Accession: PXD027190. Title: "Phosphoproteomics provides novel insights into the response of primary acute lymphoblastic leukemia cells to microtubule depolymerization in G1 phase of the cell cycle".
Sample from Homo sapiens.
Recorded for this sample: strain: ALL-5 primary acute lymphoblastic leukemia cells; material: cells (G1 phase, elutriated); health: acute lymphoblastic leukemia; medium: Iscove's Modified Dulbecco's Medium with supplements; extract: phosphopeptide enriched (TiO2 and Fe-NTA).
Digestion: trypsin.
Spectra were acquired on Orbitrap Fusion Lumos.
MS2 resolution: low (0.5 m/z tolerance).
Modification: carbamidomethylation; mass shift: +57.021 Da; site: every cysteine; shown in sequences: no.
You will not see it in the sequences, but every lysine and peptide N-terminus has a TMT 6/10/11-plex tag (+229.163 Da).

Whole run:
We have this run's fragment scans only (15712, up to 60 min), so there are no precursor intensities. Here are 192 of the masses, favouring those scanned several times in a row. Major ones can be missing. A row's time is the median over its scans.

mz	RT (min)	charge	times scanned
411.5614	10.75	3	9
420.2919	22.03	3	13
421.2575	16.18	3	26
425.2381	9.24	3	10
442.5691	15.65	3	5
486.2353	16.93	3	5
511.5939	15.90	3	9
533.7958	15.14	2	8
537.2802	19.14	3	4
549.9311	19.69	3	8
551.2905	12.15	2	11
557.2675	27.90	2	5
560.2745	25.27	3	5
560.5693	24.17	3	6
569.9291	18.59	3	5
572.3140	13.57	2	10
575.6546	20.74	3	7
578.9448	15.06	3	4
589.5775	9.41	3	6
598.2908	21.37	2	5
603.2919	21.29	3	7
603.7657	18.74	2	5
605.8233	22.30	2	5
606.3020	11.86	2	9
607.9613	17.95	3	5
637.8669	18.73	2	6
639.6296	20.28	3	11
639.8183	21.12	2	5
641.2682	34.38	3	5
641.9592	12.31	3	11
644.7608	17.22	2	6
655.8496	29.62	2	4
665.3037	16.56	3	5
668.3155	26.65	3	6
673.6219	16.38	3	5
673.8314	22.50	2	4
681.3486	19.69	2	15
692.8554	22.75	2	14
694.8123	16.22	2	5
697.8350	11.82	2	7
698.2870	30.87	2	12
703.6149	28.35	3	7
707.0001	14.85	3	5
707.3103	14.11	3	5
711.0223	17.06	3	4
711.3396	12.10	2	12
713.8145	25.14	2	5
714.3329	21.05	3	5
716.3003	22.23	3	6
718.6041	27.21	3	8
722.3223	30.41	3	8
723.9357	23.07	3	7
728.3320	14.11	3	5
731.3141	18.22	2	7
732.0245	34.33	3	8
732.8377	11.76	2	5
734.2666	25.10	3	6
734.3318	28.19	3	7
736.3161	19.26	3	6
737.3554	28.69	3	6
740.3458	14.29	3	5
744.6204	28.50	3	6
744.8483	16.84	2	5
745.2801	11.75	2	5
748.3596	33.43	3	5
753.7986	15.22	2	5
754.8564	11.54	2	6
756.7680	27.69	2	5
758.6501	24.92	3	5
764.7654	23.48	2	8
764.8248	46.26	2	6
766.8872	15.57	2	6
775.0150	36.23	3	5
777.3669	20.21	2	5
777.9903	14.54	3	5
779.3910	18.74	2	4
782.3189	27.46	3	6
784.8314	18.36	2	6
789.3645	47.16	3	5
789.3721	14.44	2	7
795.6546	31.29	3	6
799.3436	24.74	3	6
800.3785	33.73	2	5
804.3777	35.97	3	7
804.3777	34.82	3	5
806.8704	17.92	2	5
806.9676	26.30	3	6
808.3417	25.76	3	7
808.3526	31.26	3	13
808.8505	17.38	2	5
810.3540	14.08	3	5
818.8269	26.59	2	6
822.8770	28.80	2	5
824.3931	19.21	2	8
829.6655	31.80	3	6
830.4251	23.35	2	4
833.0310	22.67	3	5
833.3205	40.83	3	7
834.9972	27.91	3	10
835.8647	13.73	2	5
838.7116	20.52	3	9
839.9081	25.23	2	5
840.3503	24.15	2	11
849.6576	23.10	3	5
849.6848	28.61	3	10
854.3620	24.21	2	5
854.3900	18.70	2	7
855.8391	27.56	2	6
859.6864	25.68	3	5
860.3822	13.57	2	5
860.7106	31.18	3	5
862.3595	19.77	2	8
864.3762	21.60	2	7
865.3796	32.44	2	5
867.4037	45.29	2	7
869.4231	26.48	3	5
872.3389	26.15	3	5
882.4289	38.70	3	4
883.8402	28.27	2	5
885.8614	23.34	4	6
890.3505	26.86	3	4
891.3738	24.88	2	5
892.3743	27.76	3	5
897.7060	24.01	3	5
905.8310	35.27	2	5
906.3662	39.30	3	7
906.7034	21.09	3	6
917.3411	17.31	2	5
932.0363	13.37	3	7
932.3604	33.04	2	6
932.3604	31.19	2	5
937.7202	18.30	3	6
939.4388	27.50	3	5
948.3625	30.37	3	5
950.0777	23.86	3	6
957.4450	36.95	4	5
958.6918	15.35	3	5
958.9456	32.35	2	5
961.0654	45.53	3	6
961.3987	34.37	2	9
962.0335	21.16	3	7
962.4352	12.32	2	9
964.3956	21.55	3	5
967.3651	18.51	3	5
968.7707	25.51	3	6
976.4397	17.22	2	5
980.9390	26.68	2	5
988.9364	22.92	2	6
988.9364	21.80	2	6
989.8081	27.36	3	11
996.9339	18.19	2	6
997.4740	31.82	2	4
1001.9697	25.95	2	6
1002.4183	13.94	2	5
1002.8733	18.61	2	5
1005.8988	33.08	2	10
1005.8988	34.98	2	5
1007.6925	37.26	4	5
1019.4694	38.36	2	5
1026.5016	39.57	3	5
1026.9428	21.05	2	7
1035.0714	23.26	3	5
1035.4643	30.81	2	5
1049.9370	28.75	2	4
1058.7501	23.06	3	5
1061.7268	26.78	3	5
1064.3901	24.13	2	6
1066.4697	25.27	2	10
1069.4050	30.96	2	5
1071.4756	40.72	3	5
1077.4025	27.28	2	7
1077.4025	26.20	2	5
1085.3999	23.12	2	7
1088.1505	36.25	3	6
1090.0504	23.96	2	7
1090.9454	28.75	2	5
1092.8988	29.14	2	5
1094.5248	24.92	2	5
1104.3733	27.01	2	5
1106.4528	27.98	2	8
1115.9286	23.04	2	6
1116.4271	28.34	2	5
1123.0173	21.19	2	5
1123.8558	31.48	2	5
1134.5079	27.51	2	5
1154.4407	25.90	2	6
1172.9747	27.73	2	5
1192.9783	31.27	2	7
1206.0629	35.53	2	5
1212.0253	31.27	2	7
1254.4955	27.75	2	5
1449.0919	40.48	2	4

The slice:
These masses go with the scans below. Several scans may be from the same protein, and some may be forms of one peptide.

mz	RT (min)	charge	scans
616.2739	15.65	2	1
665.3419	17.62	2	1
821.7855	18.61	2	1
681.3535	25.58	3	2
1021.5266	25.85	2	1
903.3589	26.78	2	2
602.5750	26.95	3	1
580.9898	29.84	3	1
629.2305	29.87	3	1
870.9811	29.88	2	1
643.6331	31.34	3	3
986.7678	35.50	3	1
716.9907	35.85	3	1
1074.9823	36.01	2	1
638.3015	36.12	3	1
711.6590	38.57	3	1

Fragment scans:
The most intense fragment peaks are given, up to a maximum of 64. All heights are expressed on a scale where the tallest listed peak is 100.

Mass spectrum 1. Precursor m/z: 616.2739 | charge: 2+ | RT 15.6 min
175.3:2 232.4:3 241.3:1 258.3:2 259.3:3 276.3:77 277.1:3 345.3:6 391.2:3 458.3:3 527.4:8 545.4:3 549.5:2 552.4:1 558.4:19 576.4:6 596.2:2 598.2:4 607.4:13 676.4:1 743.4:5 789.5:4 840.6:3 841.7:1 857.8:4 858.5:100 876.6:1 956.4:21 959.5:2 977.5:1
What each peak is:
  175.3 y1
  258.3 y2-H2O
  259.3 y2-NH3
  276.3 y2
  345.3 b1
  391.2 y3
  458.3 b2
  527.4 b3-H3PO4
  607.4 y5 or b3-H2O
  676.4 y6-H3PO4
  743.4 b5-H3PO4
  789.5 y7-H3PO4
  858.5 b6-H3PO4
  956.4 b6
  959.5 b7-H3PO4
Proposed peptides:
- DLS(+79.97)SEDTR (75%)
- DLSS(+79.97)EDTR (20%)
Too few site-determining ions to place the modification firmly.

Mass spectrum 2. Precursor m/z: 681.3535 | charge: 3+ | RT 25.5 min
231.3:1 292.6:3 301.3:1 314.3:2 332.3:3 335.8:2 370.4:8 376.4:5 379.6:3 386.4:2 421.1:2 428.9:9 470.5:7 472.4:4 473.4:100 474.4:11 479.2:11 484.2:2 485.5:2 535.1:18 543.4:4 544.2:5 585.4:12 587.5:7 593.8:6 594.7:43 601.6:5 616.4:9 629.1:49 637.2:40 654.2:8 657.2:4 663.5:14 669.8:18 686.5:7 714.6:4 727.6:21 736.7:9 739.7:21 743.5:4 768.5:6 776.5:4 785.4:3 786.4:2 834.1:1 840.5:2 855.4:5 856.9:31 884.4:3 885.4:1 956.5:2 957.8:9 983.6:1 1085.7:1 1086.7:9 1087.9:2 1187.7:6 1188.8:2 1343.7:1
What each peak is:
  335.8 y4-H3PO4^2+
  376.4 y1
  379.6 y5-H3PO4^2+
  473.4 y2
  474.4 y2 M+1
  479.2 y6^2+ or b7^2+
  535.1 b8-H2O^2+ or y7-NH3^2+
  543.4 y7^2+
  587.5 b3
  593.8 y8^2+
  594.7 b9^2+
  629.1 b10-H2O^2+
  669.8 y10-H2O^2+
  686.5 b4
  736.7 b12-H3PO4^2+
  743.5 b5
  768.5 y4
  776.5 b12-H2O^2+
  855.4 y5
  856.9 b6
  956.5 y6
  957.8 b7
  1085.7 y7
  1086.7 b8
  1087.9 b8 M+1
  1187.7 b9
  1188.8 b9 M+1
  1343.7 b11-H3PO4
Proposed peptides:
- EEVVGLTETSS(+79.97)QPK (95%)
- EEVVGLTETS(+79.97)SQPK (5%)
Too few site-determining ions to place the modification firmly.

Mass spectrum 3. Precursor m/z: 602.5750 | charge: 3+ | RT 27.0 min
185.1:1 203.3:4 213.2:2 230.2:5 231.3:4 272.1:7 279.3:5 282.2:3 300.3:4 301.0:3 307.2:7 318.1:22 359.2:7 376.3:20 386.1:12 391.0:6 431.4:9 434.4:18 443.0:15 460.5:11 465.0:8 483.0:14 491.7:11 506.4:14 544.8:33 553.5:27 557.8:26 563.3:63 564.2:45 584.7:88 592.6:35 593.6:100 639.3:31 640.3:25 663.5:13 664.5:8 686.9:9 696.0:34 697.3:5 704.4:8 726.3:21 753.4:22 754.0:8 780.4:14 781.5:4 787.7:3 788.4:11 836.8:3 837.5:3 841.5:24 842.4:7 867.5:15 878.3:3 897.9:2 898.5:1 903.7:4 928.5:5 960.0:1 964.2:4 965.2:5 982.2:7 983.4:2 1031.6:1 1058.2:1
What each peak is:
  203.3 y2-H3PO4
  301.0 y2
  318.1 y3-H3PO4
  359.2 b1
  434.4 y8-H3PO4^2+
  465.0 b6^2+
  491.7 y9-H3PO4^2+
  506.4 b2
  563.3 b3
  639.3 b9^2+
  686.9 b10-H2O^2+
  696.0 b10^2+
  726.3 b4
  753.4 b11^2+
  780.4 y7-H3PO4
  781.5 y7-H3PO4 M+1
  836.8 b12^2+
  841.5 b5
  842.4 b5 M+1
  867.5 y8-H3PO4
  878.3 y7
  928.5 b6
  965.2 y8
Proposed peptides:
- EFGYDSPHDLDS(+79.97)D (99%)

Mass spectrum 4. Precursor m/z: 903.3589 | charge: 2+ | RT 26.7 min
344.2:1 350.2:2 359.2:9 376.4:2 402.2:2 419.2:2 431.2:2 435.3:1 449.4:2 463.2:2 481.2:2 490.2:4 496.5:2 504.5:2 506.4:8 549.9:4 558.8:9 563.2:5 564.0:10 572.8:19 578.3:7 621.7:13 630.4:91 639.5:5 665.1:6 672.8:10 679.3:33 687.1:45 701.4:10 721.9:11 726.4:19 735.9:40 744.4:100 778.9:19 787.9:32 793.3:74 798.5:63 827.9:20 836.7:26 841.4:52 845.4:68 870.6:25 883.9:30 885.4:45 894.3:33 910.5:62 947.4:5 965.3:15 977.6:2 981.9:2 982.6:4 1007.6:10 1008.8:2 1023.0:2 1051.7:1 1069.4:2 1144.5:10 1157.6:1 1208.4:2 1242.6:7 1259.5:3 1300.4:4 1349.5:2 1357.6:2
Same neutral mass as scan 3, in a different charge state and at about the same time. A modification may sit on another residue here, which would move the fragments between the two sites. Recurring here: that scan's b1, b2, b3, b4, b5 and y8.
What each peak is:
  359.2 b1
  449.4 y4
  506.4 b2
  563.2 b3
  564.0 y5
  572.8 b8-H3PO4^2+
  630.4 b9-H3PO4^2+
  679.3 b9^2+
  687.1 b10-H3PO4^2+
  701.4 y6
  726.4 b4
  735.9 b10^2+
  744.4 b11-H3PO4^2+
  787.9 b12-H3PO4^2+
  793.3 b11^2+
  798.5 y7
  827.9 b12-H2O^2+
  841.4 b5
  894.3 precursor-H2O^2+
  910.5 b6-H3PO4
  947.4 y8-H2O
  965.3 y8
  982.6 y9-H3PO4
  1007.6 b7-H3PO4
  1144.5 b8-H3PO4
  1242.6 b8
  1259.5 b9-H3PO4
  1300.4 y11
  1349.5 y12-H3PO4
  1357.6 b9
Proposed peptides:
- EFGYDS(+79.97)PHDLDSD (99%)

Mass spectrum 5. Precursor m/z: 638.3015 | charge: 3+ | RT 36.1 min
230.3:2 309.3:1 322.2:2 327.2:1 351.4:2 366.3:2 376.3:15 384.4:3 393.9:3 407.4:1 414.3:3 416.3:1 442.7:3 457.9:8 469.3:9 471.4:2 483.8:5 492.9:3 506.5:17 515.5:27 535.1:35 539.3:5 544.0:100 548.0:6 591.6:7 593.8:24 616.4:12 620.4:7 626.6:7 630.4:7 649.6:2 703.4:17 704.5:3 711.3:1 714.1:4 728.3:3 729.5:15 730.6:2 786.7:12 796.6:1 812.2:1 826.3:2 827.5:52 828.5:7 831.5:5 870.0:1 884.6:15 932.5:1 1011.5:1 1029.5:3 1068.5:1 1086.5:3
What each peak is:
  322.2 y2
  457.9 y7-H2O^2+
  469.3 y3
  492.9 b8-H3PO4^2+
  506.5 y8-H2O^2+
  515.5 y8^2+
  535.1 y9-H2O^2+
  544.0 y9^2+
  616.4 y4
  630.4 b4-H3PO4
  649.6 b10^2+
  703.4 y5
  704.5 y5 M+1
  714.1 b11-H2O^2+
  728.3 b4
  729.5 b5-H3PO4
  730.6 b5-H3PO4 M+1
  827.5 b5
  828.5 b5 M+1
  831.5 y6
  884.6 b6
  932.5 y7
  1029.5 y8
  1086.5 y9
Proposed peptides:
- MS(+79.97)SLVGPTQSFFM(+15.99)R (50%)
- MSS(+79.97)LVGPTQSFFM(+15.99)R (45%)
Too few site-determining ions to place the modification firmly.

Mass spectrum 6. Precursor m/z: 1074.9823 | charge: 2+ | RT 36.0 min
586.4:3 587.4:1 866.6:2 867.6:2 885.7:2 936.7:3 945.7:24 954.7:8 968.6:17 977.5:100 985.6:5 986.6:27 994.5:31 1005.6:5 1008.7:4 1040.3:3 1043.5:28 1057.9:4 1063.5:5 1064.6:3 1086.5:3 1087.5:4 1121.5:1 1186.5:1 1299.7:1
What each peak is:
  586.4 b3-H3PO4
  587.4 b3-H3PO4 M+1
  866.6 b5-H3PO4
  1063.5 b6
  1064.6 b6 M+1
  1086.5 y9
Proposed peptides:
- RMS(+79.97)S(+79.97)LVGPTQSFFM(+15.99)R (40%)
- RMS(+79.97)SLVGPTQS(+79.97)FFM(+15.99)R (5%)
- RMSS(+79.97)LVGPTQS(+79.97)FFM(+15.99)R (5%)
Too few site-determining ions to place the modification firmly.

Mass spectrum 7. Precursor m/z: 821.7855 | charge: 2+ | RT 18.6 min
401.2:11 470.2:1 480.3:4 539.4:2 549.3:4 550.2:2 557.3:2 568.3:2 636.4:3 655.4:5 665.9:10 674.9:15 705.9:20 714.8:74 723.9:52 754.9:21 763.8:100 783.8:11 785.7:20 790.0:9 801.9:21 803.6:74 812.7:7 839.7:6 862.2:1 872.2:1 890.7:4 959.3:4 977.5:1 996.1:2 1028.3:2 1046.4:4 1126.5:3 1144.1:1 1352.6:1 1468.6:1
What each peak is: nothing assigned
Proposed peptides: none found

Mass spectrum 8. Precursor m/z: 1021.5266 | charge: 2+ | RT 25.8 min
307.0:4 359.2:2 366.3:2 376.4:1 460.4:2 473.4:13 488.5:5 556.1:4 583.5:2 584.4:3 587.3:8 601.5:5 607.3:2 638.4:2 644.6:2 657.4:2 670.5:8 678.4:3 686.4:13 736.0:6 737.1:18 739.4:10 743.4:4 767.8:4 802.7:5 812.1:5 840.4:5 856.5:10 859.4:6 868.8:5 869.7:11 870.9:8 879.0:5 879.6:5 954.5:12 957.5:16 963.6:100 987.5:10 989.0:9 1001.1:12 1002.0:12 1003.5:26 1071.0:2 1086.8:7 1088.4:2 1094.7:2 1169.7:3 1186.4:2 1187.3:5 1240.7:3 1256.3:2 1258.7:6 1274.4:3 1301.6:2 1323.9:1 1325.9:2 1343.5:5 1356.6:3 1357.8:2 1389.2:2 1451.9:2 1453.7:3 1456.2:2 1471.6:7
The same neutral mass as scan 2, in a different charge state and at about the same time. Recurring here: scan 2's b3, b4, b5, b6, b7 and y2.
What each peak is:
  460.4 a2
  473.4 y2
  583.5 y3-H2O
  584.4 y3-NH3
  587.3 b3
  670.5 y4-H3PO4
  686.4 b4
  743.4 b5
  856.5 b6
  957.5 b7
  987.5 y7-H3PO4
  1088.4 y8-H3PO4
  1258.7 y10-H3PO4
  1343.5 b11-H3PO4
  1356.6 y10
  1471.6 b12-H3PO4
Proposed peptides:
- EEVVGLTETSS(+79.97)QPK (85%)
- EEVVGLTETS(+79.97)SQPK (10%)
Too few site-determining ions to place the modification firmly.

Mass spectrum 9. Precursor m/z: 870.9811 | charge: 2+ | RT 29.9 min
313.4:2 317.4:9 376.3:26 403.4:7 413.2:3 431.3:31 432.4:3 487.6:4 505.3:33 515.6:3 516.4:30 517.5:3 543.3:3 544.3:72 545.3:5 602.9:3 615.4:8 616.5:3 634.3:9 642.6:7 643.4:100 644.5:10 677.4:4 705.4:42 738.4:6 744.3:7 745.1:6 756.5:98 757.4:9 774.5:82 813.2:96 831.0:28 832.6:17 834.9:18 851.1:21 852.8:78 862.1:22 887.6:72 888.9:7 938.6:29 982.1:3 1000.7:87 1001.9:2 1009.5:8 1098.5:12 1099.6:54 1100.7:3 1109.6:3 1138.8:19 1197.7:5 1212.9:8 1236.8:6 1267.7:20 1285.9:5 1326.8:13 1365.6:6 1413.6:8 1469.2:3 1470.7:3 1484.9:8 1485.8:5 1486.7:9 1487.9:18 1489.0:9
What each peak is:
  317.4 b1
  376.3 y1
  403.4 a2
  413.2 b2-H2O
  431.3 b2
  432.4 b2 M+1
  505.3 y2
  516.4 a3
  544.3 b3
  545.3 b3 M+1
  615.4 a4
  634.3 y3
  643.4 b4
  644.5 b4 M+1
  705.4 y4
  738.4 b5-H2O
  756.5 b5
  757.4 b5 M+1
  774.5 y5-H3PO4
  862.1 precursor-H2O^2+
  887.6 y6-H3PO4
  938.6 b7-H3PO4
  1000.7 y7-H3PO4
  1009.5 b8-H3PO4
  1098.5 y7
  1099.6 y8-H3PO4
  1100.7 y8-H3PO4 M+1
  1138.8 b9-H3PO4
  1197.7 y8
  1212.9 y9-H3PO4
  1236.8 b9
  1267.7 b10-H3PO4
  1326.8 y10-H3PO4
  1365.6 b10
Proposed peptides:
- SNIVLLS(+79.97)AEEK (99%)

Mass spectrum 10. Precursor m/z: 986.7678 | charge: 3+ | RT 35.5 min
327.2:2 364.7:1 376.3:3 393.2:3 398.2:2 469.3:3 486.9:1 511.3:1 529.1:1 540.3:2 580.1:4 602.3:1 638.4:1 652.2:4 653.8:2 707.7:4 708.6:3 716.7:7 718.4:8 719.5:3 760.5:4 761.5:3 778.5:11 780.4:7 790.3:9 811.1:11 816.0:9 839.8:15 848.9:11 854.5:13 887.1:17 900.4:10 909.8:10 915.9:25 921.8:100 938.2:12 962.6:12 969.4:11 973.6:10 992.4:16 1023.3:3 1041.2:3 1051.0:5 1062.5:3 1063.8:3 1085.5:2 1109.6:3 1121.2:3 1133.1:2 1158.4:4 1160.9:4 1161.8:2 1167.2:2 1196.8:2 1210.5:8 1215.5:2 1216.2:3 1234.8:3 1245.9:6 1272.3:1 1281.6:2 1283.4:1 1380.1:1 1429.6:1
What each peak is:
  393.2 b1
  716.7 b8^2+
  718.4 b4
  719.5 b4 M+1
  790.3 b9^2+
  811.1 b16^3+
  816.0 b17-H3PO4^3+
  854.5 b18-H3PO4^3+
  887.1 b18^3+
  900.4 b11^2+
  909.8 b19-H3PO4^3+
  992.4 b13-H3PO4^2+
  1121.2 y16^2+
  1215.5 b16^2+
  1429.6 y12-H3PO4
Proposed peptides:
- YPLDVQKEFGYDS(+79.97)PHDLDS(+79.97)D (95%)

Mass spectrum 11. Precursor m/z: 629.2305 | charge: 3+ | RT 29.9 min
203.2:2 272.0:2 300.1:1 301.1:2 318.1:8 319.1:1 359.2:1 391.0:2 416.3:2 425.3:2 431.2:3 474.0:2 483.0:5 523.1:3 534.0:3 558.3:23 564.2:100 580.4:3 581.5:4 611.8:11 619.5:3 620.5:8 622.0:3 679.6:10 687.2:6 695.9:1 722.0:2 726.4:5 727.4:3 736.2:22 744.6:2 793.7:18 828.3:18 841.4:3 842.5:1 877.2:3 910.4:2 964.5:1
Relative to scan 4, the neutral mass is about 79.97 Da heavier. Recurring here: scan 4's b1, b4, b5, b9^2+, b10^2+ and b11^2+.
What each peak is:
  203.2 y2-H3PO4
  301.1 y2
  318.1 y3-H3PO4
  359.2 b1
  431.2 y4-H3PO4
  523.1 y8^2+
  622.0 b8^2+
  679.6 b9^2+
  687.2 b10-H3PO4^2+
  726.4 b4
  736.2 b10^2+
  744.6 b11-H3PO4^2+
  793.7 b11^2+
  828.3 b12-H3PO4^2+
  841.4 b5
  842.5 b5 M+1
  877.2 b12^2+
  910.4 b6-H3PO4
Proposed peptides:
- EFGYDS(+79.97)PHDLDS(+79.97)D (99%)

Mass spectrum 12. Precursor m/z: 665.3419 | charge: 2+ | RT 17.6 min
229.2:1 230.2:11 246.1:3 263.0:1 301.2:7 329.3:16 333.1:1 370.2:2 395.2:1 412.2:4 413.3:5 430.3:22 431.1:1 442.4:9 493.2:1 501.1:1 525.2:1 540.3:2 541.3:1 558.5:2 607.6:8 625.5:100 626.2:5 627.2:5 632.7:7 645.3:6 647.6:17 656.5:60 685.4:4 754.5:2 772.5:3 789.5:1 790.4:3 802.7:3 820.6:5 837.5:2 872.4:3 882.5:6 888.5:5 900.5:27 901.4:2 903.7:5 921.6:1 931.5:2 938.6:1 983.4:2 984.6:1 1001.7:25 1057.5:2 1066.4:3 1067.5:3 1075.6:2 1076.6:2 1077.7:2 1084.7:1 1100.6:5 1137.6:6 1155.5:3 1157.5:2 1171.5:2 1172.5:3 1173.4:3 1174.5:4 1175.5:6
What each peak is:
  246.1 y2
  301.2 a1
  329.3 b1
  412.2 y4-H2O
  413.3 y4-NH3
  430.3 y4
  431.1 y4 M+1
  442.4 b2
  540.3 y5-H2O
  558.5 y5
  645.3 y6
  656.5 precursor-H2O^2+
  685.4 b3
  754.5 b4-H2O
  772.5 b4
  882.5 b5-H2O
  888.5 y7
  900.5 b5
  901.4 b5 M+1
  1137.6 b8-H2O
  1155.5 b8
Proposed peptides:
- VIY(+79.97)SQPSAR (95%)

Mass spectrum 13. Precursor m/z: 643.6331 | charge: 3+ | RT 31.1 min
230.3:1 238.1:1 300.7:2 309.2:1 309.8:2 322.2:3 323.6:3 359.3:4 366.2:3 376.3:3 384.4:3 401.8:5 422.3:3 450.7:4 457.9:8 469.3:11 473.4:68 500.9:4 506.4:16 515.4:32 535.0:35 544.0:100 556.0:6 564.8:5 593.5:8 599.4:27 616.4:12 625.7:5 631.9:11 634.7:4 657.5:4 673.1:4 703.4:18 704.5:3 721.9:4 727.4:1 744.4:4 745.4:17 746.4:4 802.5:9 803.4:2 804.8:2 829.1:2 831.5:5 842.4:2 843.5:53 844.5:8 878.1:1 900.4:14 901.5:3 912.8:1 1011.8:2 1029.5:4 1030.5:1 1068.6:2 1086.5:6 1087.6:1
What each peak is:
  322.2 y2
  469.3 y3
  500.9 b8-H3PO4^2+
  506.4 y8-H2O^2+
  515.4 y8^2+
  535.0 y9-H2O^2+
  544.0 y9^2+
  564.8 b9-H3PO4^2+
  593.5 y10^2+
  599.4 y4-NH3
  616.4 y4
  657.5 b10^2+
  703.4 y5
  704.5 y5 M+1
  721.9 b11-H2O^2+
  744.4 b4
  745.4 b5-H3PO4
  746.4 b5-H3PO4 M+1
  802.5 b6-H3PO4
  803.4 b6-H3PO4 M+1
  831.5 y6
  843.5 b5
  844.5 b5 M+1
  900.4 b6
  901.5 b6 M+1
  1029.5 y8
  1030.5 y8 M+1
  1068.6 y9-H2O
  1086.5 y9
  1087.6 y9 M+1
Proposed peptides:
- M(+15.99)SS(+79.97)LVGPTQSFFM(+15.99)R (85%)
- M(+15.99)S(+79.97)SLVGPTQSFFM(+15.99)R (15%)
Too few site-determining ions to place the modification firmly.

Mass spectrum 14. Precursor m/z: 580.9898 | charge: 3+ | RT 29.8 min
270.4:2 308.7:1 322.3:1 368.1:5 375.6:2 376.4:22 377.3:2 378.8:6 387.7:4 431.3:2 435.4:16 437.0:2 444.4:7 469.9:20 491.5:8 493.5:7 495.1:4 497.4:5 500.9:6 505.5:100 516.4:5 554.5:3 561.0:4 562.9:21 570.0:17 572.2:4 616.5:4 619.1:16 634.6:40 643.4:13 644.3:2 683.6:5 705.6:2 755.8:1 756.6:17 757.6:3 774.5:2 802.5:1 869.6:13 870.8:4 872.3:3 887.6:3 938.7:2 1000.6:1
Same neutral mass as scan 9, in a different charge state and at about the same time. Shared peaks include that scan's b2, b4, b5, y1 and y4.
What each peak is:
  376.4 y1
  377.3 y1 M+1
  378.8 b5^2+
  387.7 y5-H3PO4^2+
  431.3 b2
  435.4 b6^2+
  437.0 y5^2+
  444.4 y6-H3PO4^2+
  469.9 b7-H3PO4^2+
  493.5 y6^2+
  500.9 y7-H3PO4^2+
  505.5 y2 or b8-H3PO4^2+
  516.4 a3
  554.5 b8^2+
  570.0 b9-H3PO4^2+
  619.1 b9^2+
  634.6 y3 or b10-H3PO4^2+
  643.4 b4
  644.3 b4 M+1
  683.6 b10^2+
  705.6 y4
  756.6 b5
  757.6 b5 M+1
  774.5 y5-H3PO4
  869.6 b6
  870.8 b6 M+1
  872.3 y5
  887.6 y6-H3PO4
  938.7 b7-H3PO4
  1000.6 y7-H3PO4
Proposed peptides:
- SNIVLLS(+79.97)AEEK (99%)

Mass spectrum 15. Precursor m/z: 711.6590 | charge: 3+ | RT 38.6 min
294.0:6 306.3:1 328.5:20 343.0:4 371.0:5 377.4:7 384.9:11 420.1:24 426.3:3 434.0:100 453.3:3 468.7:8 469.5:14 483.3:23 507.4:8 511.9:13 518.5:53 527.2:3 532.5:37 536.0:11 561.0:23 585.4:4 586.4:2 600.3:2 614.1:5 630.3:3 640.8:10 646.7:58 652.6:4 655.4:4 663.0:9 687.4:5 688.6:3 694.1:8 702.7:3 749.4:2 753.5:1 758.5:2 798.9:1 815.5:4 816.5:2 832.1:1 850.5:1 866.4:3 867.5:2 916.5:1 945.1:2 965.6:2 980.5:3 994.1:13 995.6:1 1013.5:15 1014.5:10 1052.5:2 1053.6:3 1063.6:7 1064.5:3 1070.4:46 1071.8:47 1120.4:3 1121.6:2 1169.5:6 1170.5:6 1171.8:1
What each peak is:
  294.0 b3-H3PO4^2+
  377.4 b4-H3PO4^2+
  426.3 b4^2+
  434.0 b5-H3PO4^2+
  453.3 y3
  507.4 y8^2+
  511.9 b7-H3PO4^2+
  532.5 b6^2+
  536.0 y9^2+
  561.0 b7^2+
  585.4 y10^2+
  600.3 y4
  687.4 y5
  815.5 y6
  816.5 y6 M+1
  866.4 b5-H3PO4
  867.5 b5-H3PO4 M+1
  916.5 y7
  1013.5 y8
  1014.5 y8 M+1
  1063.6 b6
  1064.5 b6 M+1
  1070.4 y9
  1120.4 b7
  1169.5 y10
Proposed peptides:
- RMS(+79.97)S(+79.97)LVGPTQSFFMR (99%)

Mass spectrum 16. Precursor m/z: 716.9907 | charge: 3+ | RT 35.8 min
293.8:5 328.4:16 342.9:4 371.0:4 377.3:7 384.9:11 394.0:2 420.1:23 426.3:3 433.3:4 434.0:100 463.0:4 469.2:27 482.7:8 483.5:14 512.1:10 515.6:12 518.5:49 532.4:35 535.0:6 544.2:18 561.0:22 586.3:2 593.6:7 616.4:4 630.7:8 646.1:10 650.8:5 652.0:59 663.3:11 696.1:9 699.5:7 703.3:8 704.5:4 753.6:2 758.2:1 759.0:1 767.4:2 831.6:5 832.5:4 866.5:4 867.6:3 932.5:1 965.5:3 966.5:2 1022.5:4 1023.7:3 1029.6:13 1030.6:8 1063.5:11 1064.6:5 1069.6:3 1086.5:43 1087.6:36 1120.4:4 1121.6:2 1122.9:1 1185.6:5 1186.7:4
Compared with scan 15, this peptide measures about 16.00 Da heavier. Recurring here: scan 15's b4^2+, b6, b6^2+, b7 and b7^2+. Shifted by that mass: that scan's y3 to 469.2, y4 to 616.4, y5 to 703.3, y7 to 932.5, y8 to 1029.6.
What each peak is:
  293.8 b3-H3PO4^2+
  377.3 b4-H3PO4^2+
  426.3 b4^2+
  434.0 b5-H3PO4^2+
  469.2 y3
  482.7 b5^2+
  483.5 b6-H3PO4^2+
  512.1 b7-H3PO4^2+
  515.6 y8^2+
  532.4 b6^2+
  544.2 y9^2+
  561.0 b7^2+
  586.3 b3-H3PO4
  616.4 y4
  650.8 b9-H2O^2+
  703.3 y5
  704.5 y5 M+1
  866.5 b5-H3PO4
  867.6 b5-H3PO4 M+1
  932.5 y7
  965.5 b6-H3PO4
  966.5 b6-H3PO4 M+1
  1022.5 b7-H3PO4
  1023.7 b7-H3PO4 M+1
  1029.6 y8
  1030.6 y8 M+1
  1063.5 b6
  1064.6 b6 M+1
  1086.5 y9
  1087.6 y9 M+1
  1120.4 b7
  1121.6 b7 M+1
  1185.6 y10
Proposed peptides:
- RMS(+79.97)S(+79.97)LVGPTQSFFM(+15.99)R (99%)

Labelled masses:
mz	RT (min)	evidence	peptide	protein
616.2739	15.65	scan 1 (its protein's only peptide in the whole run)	DLS(+79.97)SEDTR (site uncertain)	ATF1 (rests on one peptide)
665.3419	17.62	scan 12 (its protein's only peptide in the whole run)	VIY(+79.97)SQPSAR	F11R (rests on one peptide)
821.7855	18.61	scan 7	unknown	-
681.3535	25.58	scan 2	EEVVGLTETSS(+79.97)QPK (site uncertain)	MS4A1
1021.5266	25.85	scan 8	EEVVGLTETSS(+79.97)QPK (site uncertain)	MS4A1
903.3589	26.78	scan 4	EFGYDS(+79.97)PHDLDSD	SLC7A6OS
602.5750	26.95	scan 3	EFGYDSPHDLDS(+79.97)D	SLC7A6OS
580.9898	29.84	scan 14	SNIVLLS(+79.97)AEEK	MS4A1
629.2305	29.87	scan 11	EFGYDS(+79.97)PHDLDS(+79.97)D	SLC7A6OS
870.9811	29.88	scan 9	SNIVLLS(+79.97)AEEK	MS4A1
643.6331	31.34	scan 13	M(+15.99)SS(+79.97)LVGPTQSFFM(+15.99)R (site uncertain)	MS4A1
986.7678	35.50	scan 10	YPLDVQKEFGYDS(+79.97)PHDLDS(+79.97)D	SLC7A6OS
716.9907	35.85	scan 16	RMS(+79.97)S(+79.97)LVGPTQSFFM(+15.99)R	MS4A1
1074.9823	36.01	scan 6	RMS(+79.97)S(+79.97)LVGPTQSFFM(+15.99)R (only a guess)	MS4A1, if the peptide is right
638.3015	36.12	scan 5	MS(+79.97)SLVGPTQSFFM(+15.99)R (site uncertain)	MS4A1
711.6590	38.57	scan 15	RMS(+79.97)S(+79.97)LVGPTQSFFMR	MS4A1

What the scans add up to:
- Scans 2, 5, 8, 9, 13, 14, 15 and 16: 4 peptides of B-lymphocyte antigen CD20 (MS4A1, P11836). These scans cover residues 33-47, 225-235 and 244-257 of its 297 residues. Scan 6 may belong here too.
- Scans 3, 4, 10 and 11: 2 peptides of Probable RNA polymerase II nuclear localization protein SLC7A6OS (SLC7A6OS, Q96CW6). These scans cover residues 290-309 of its 309 residues.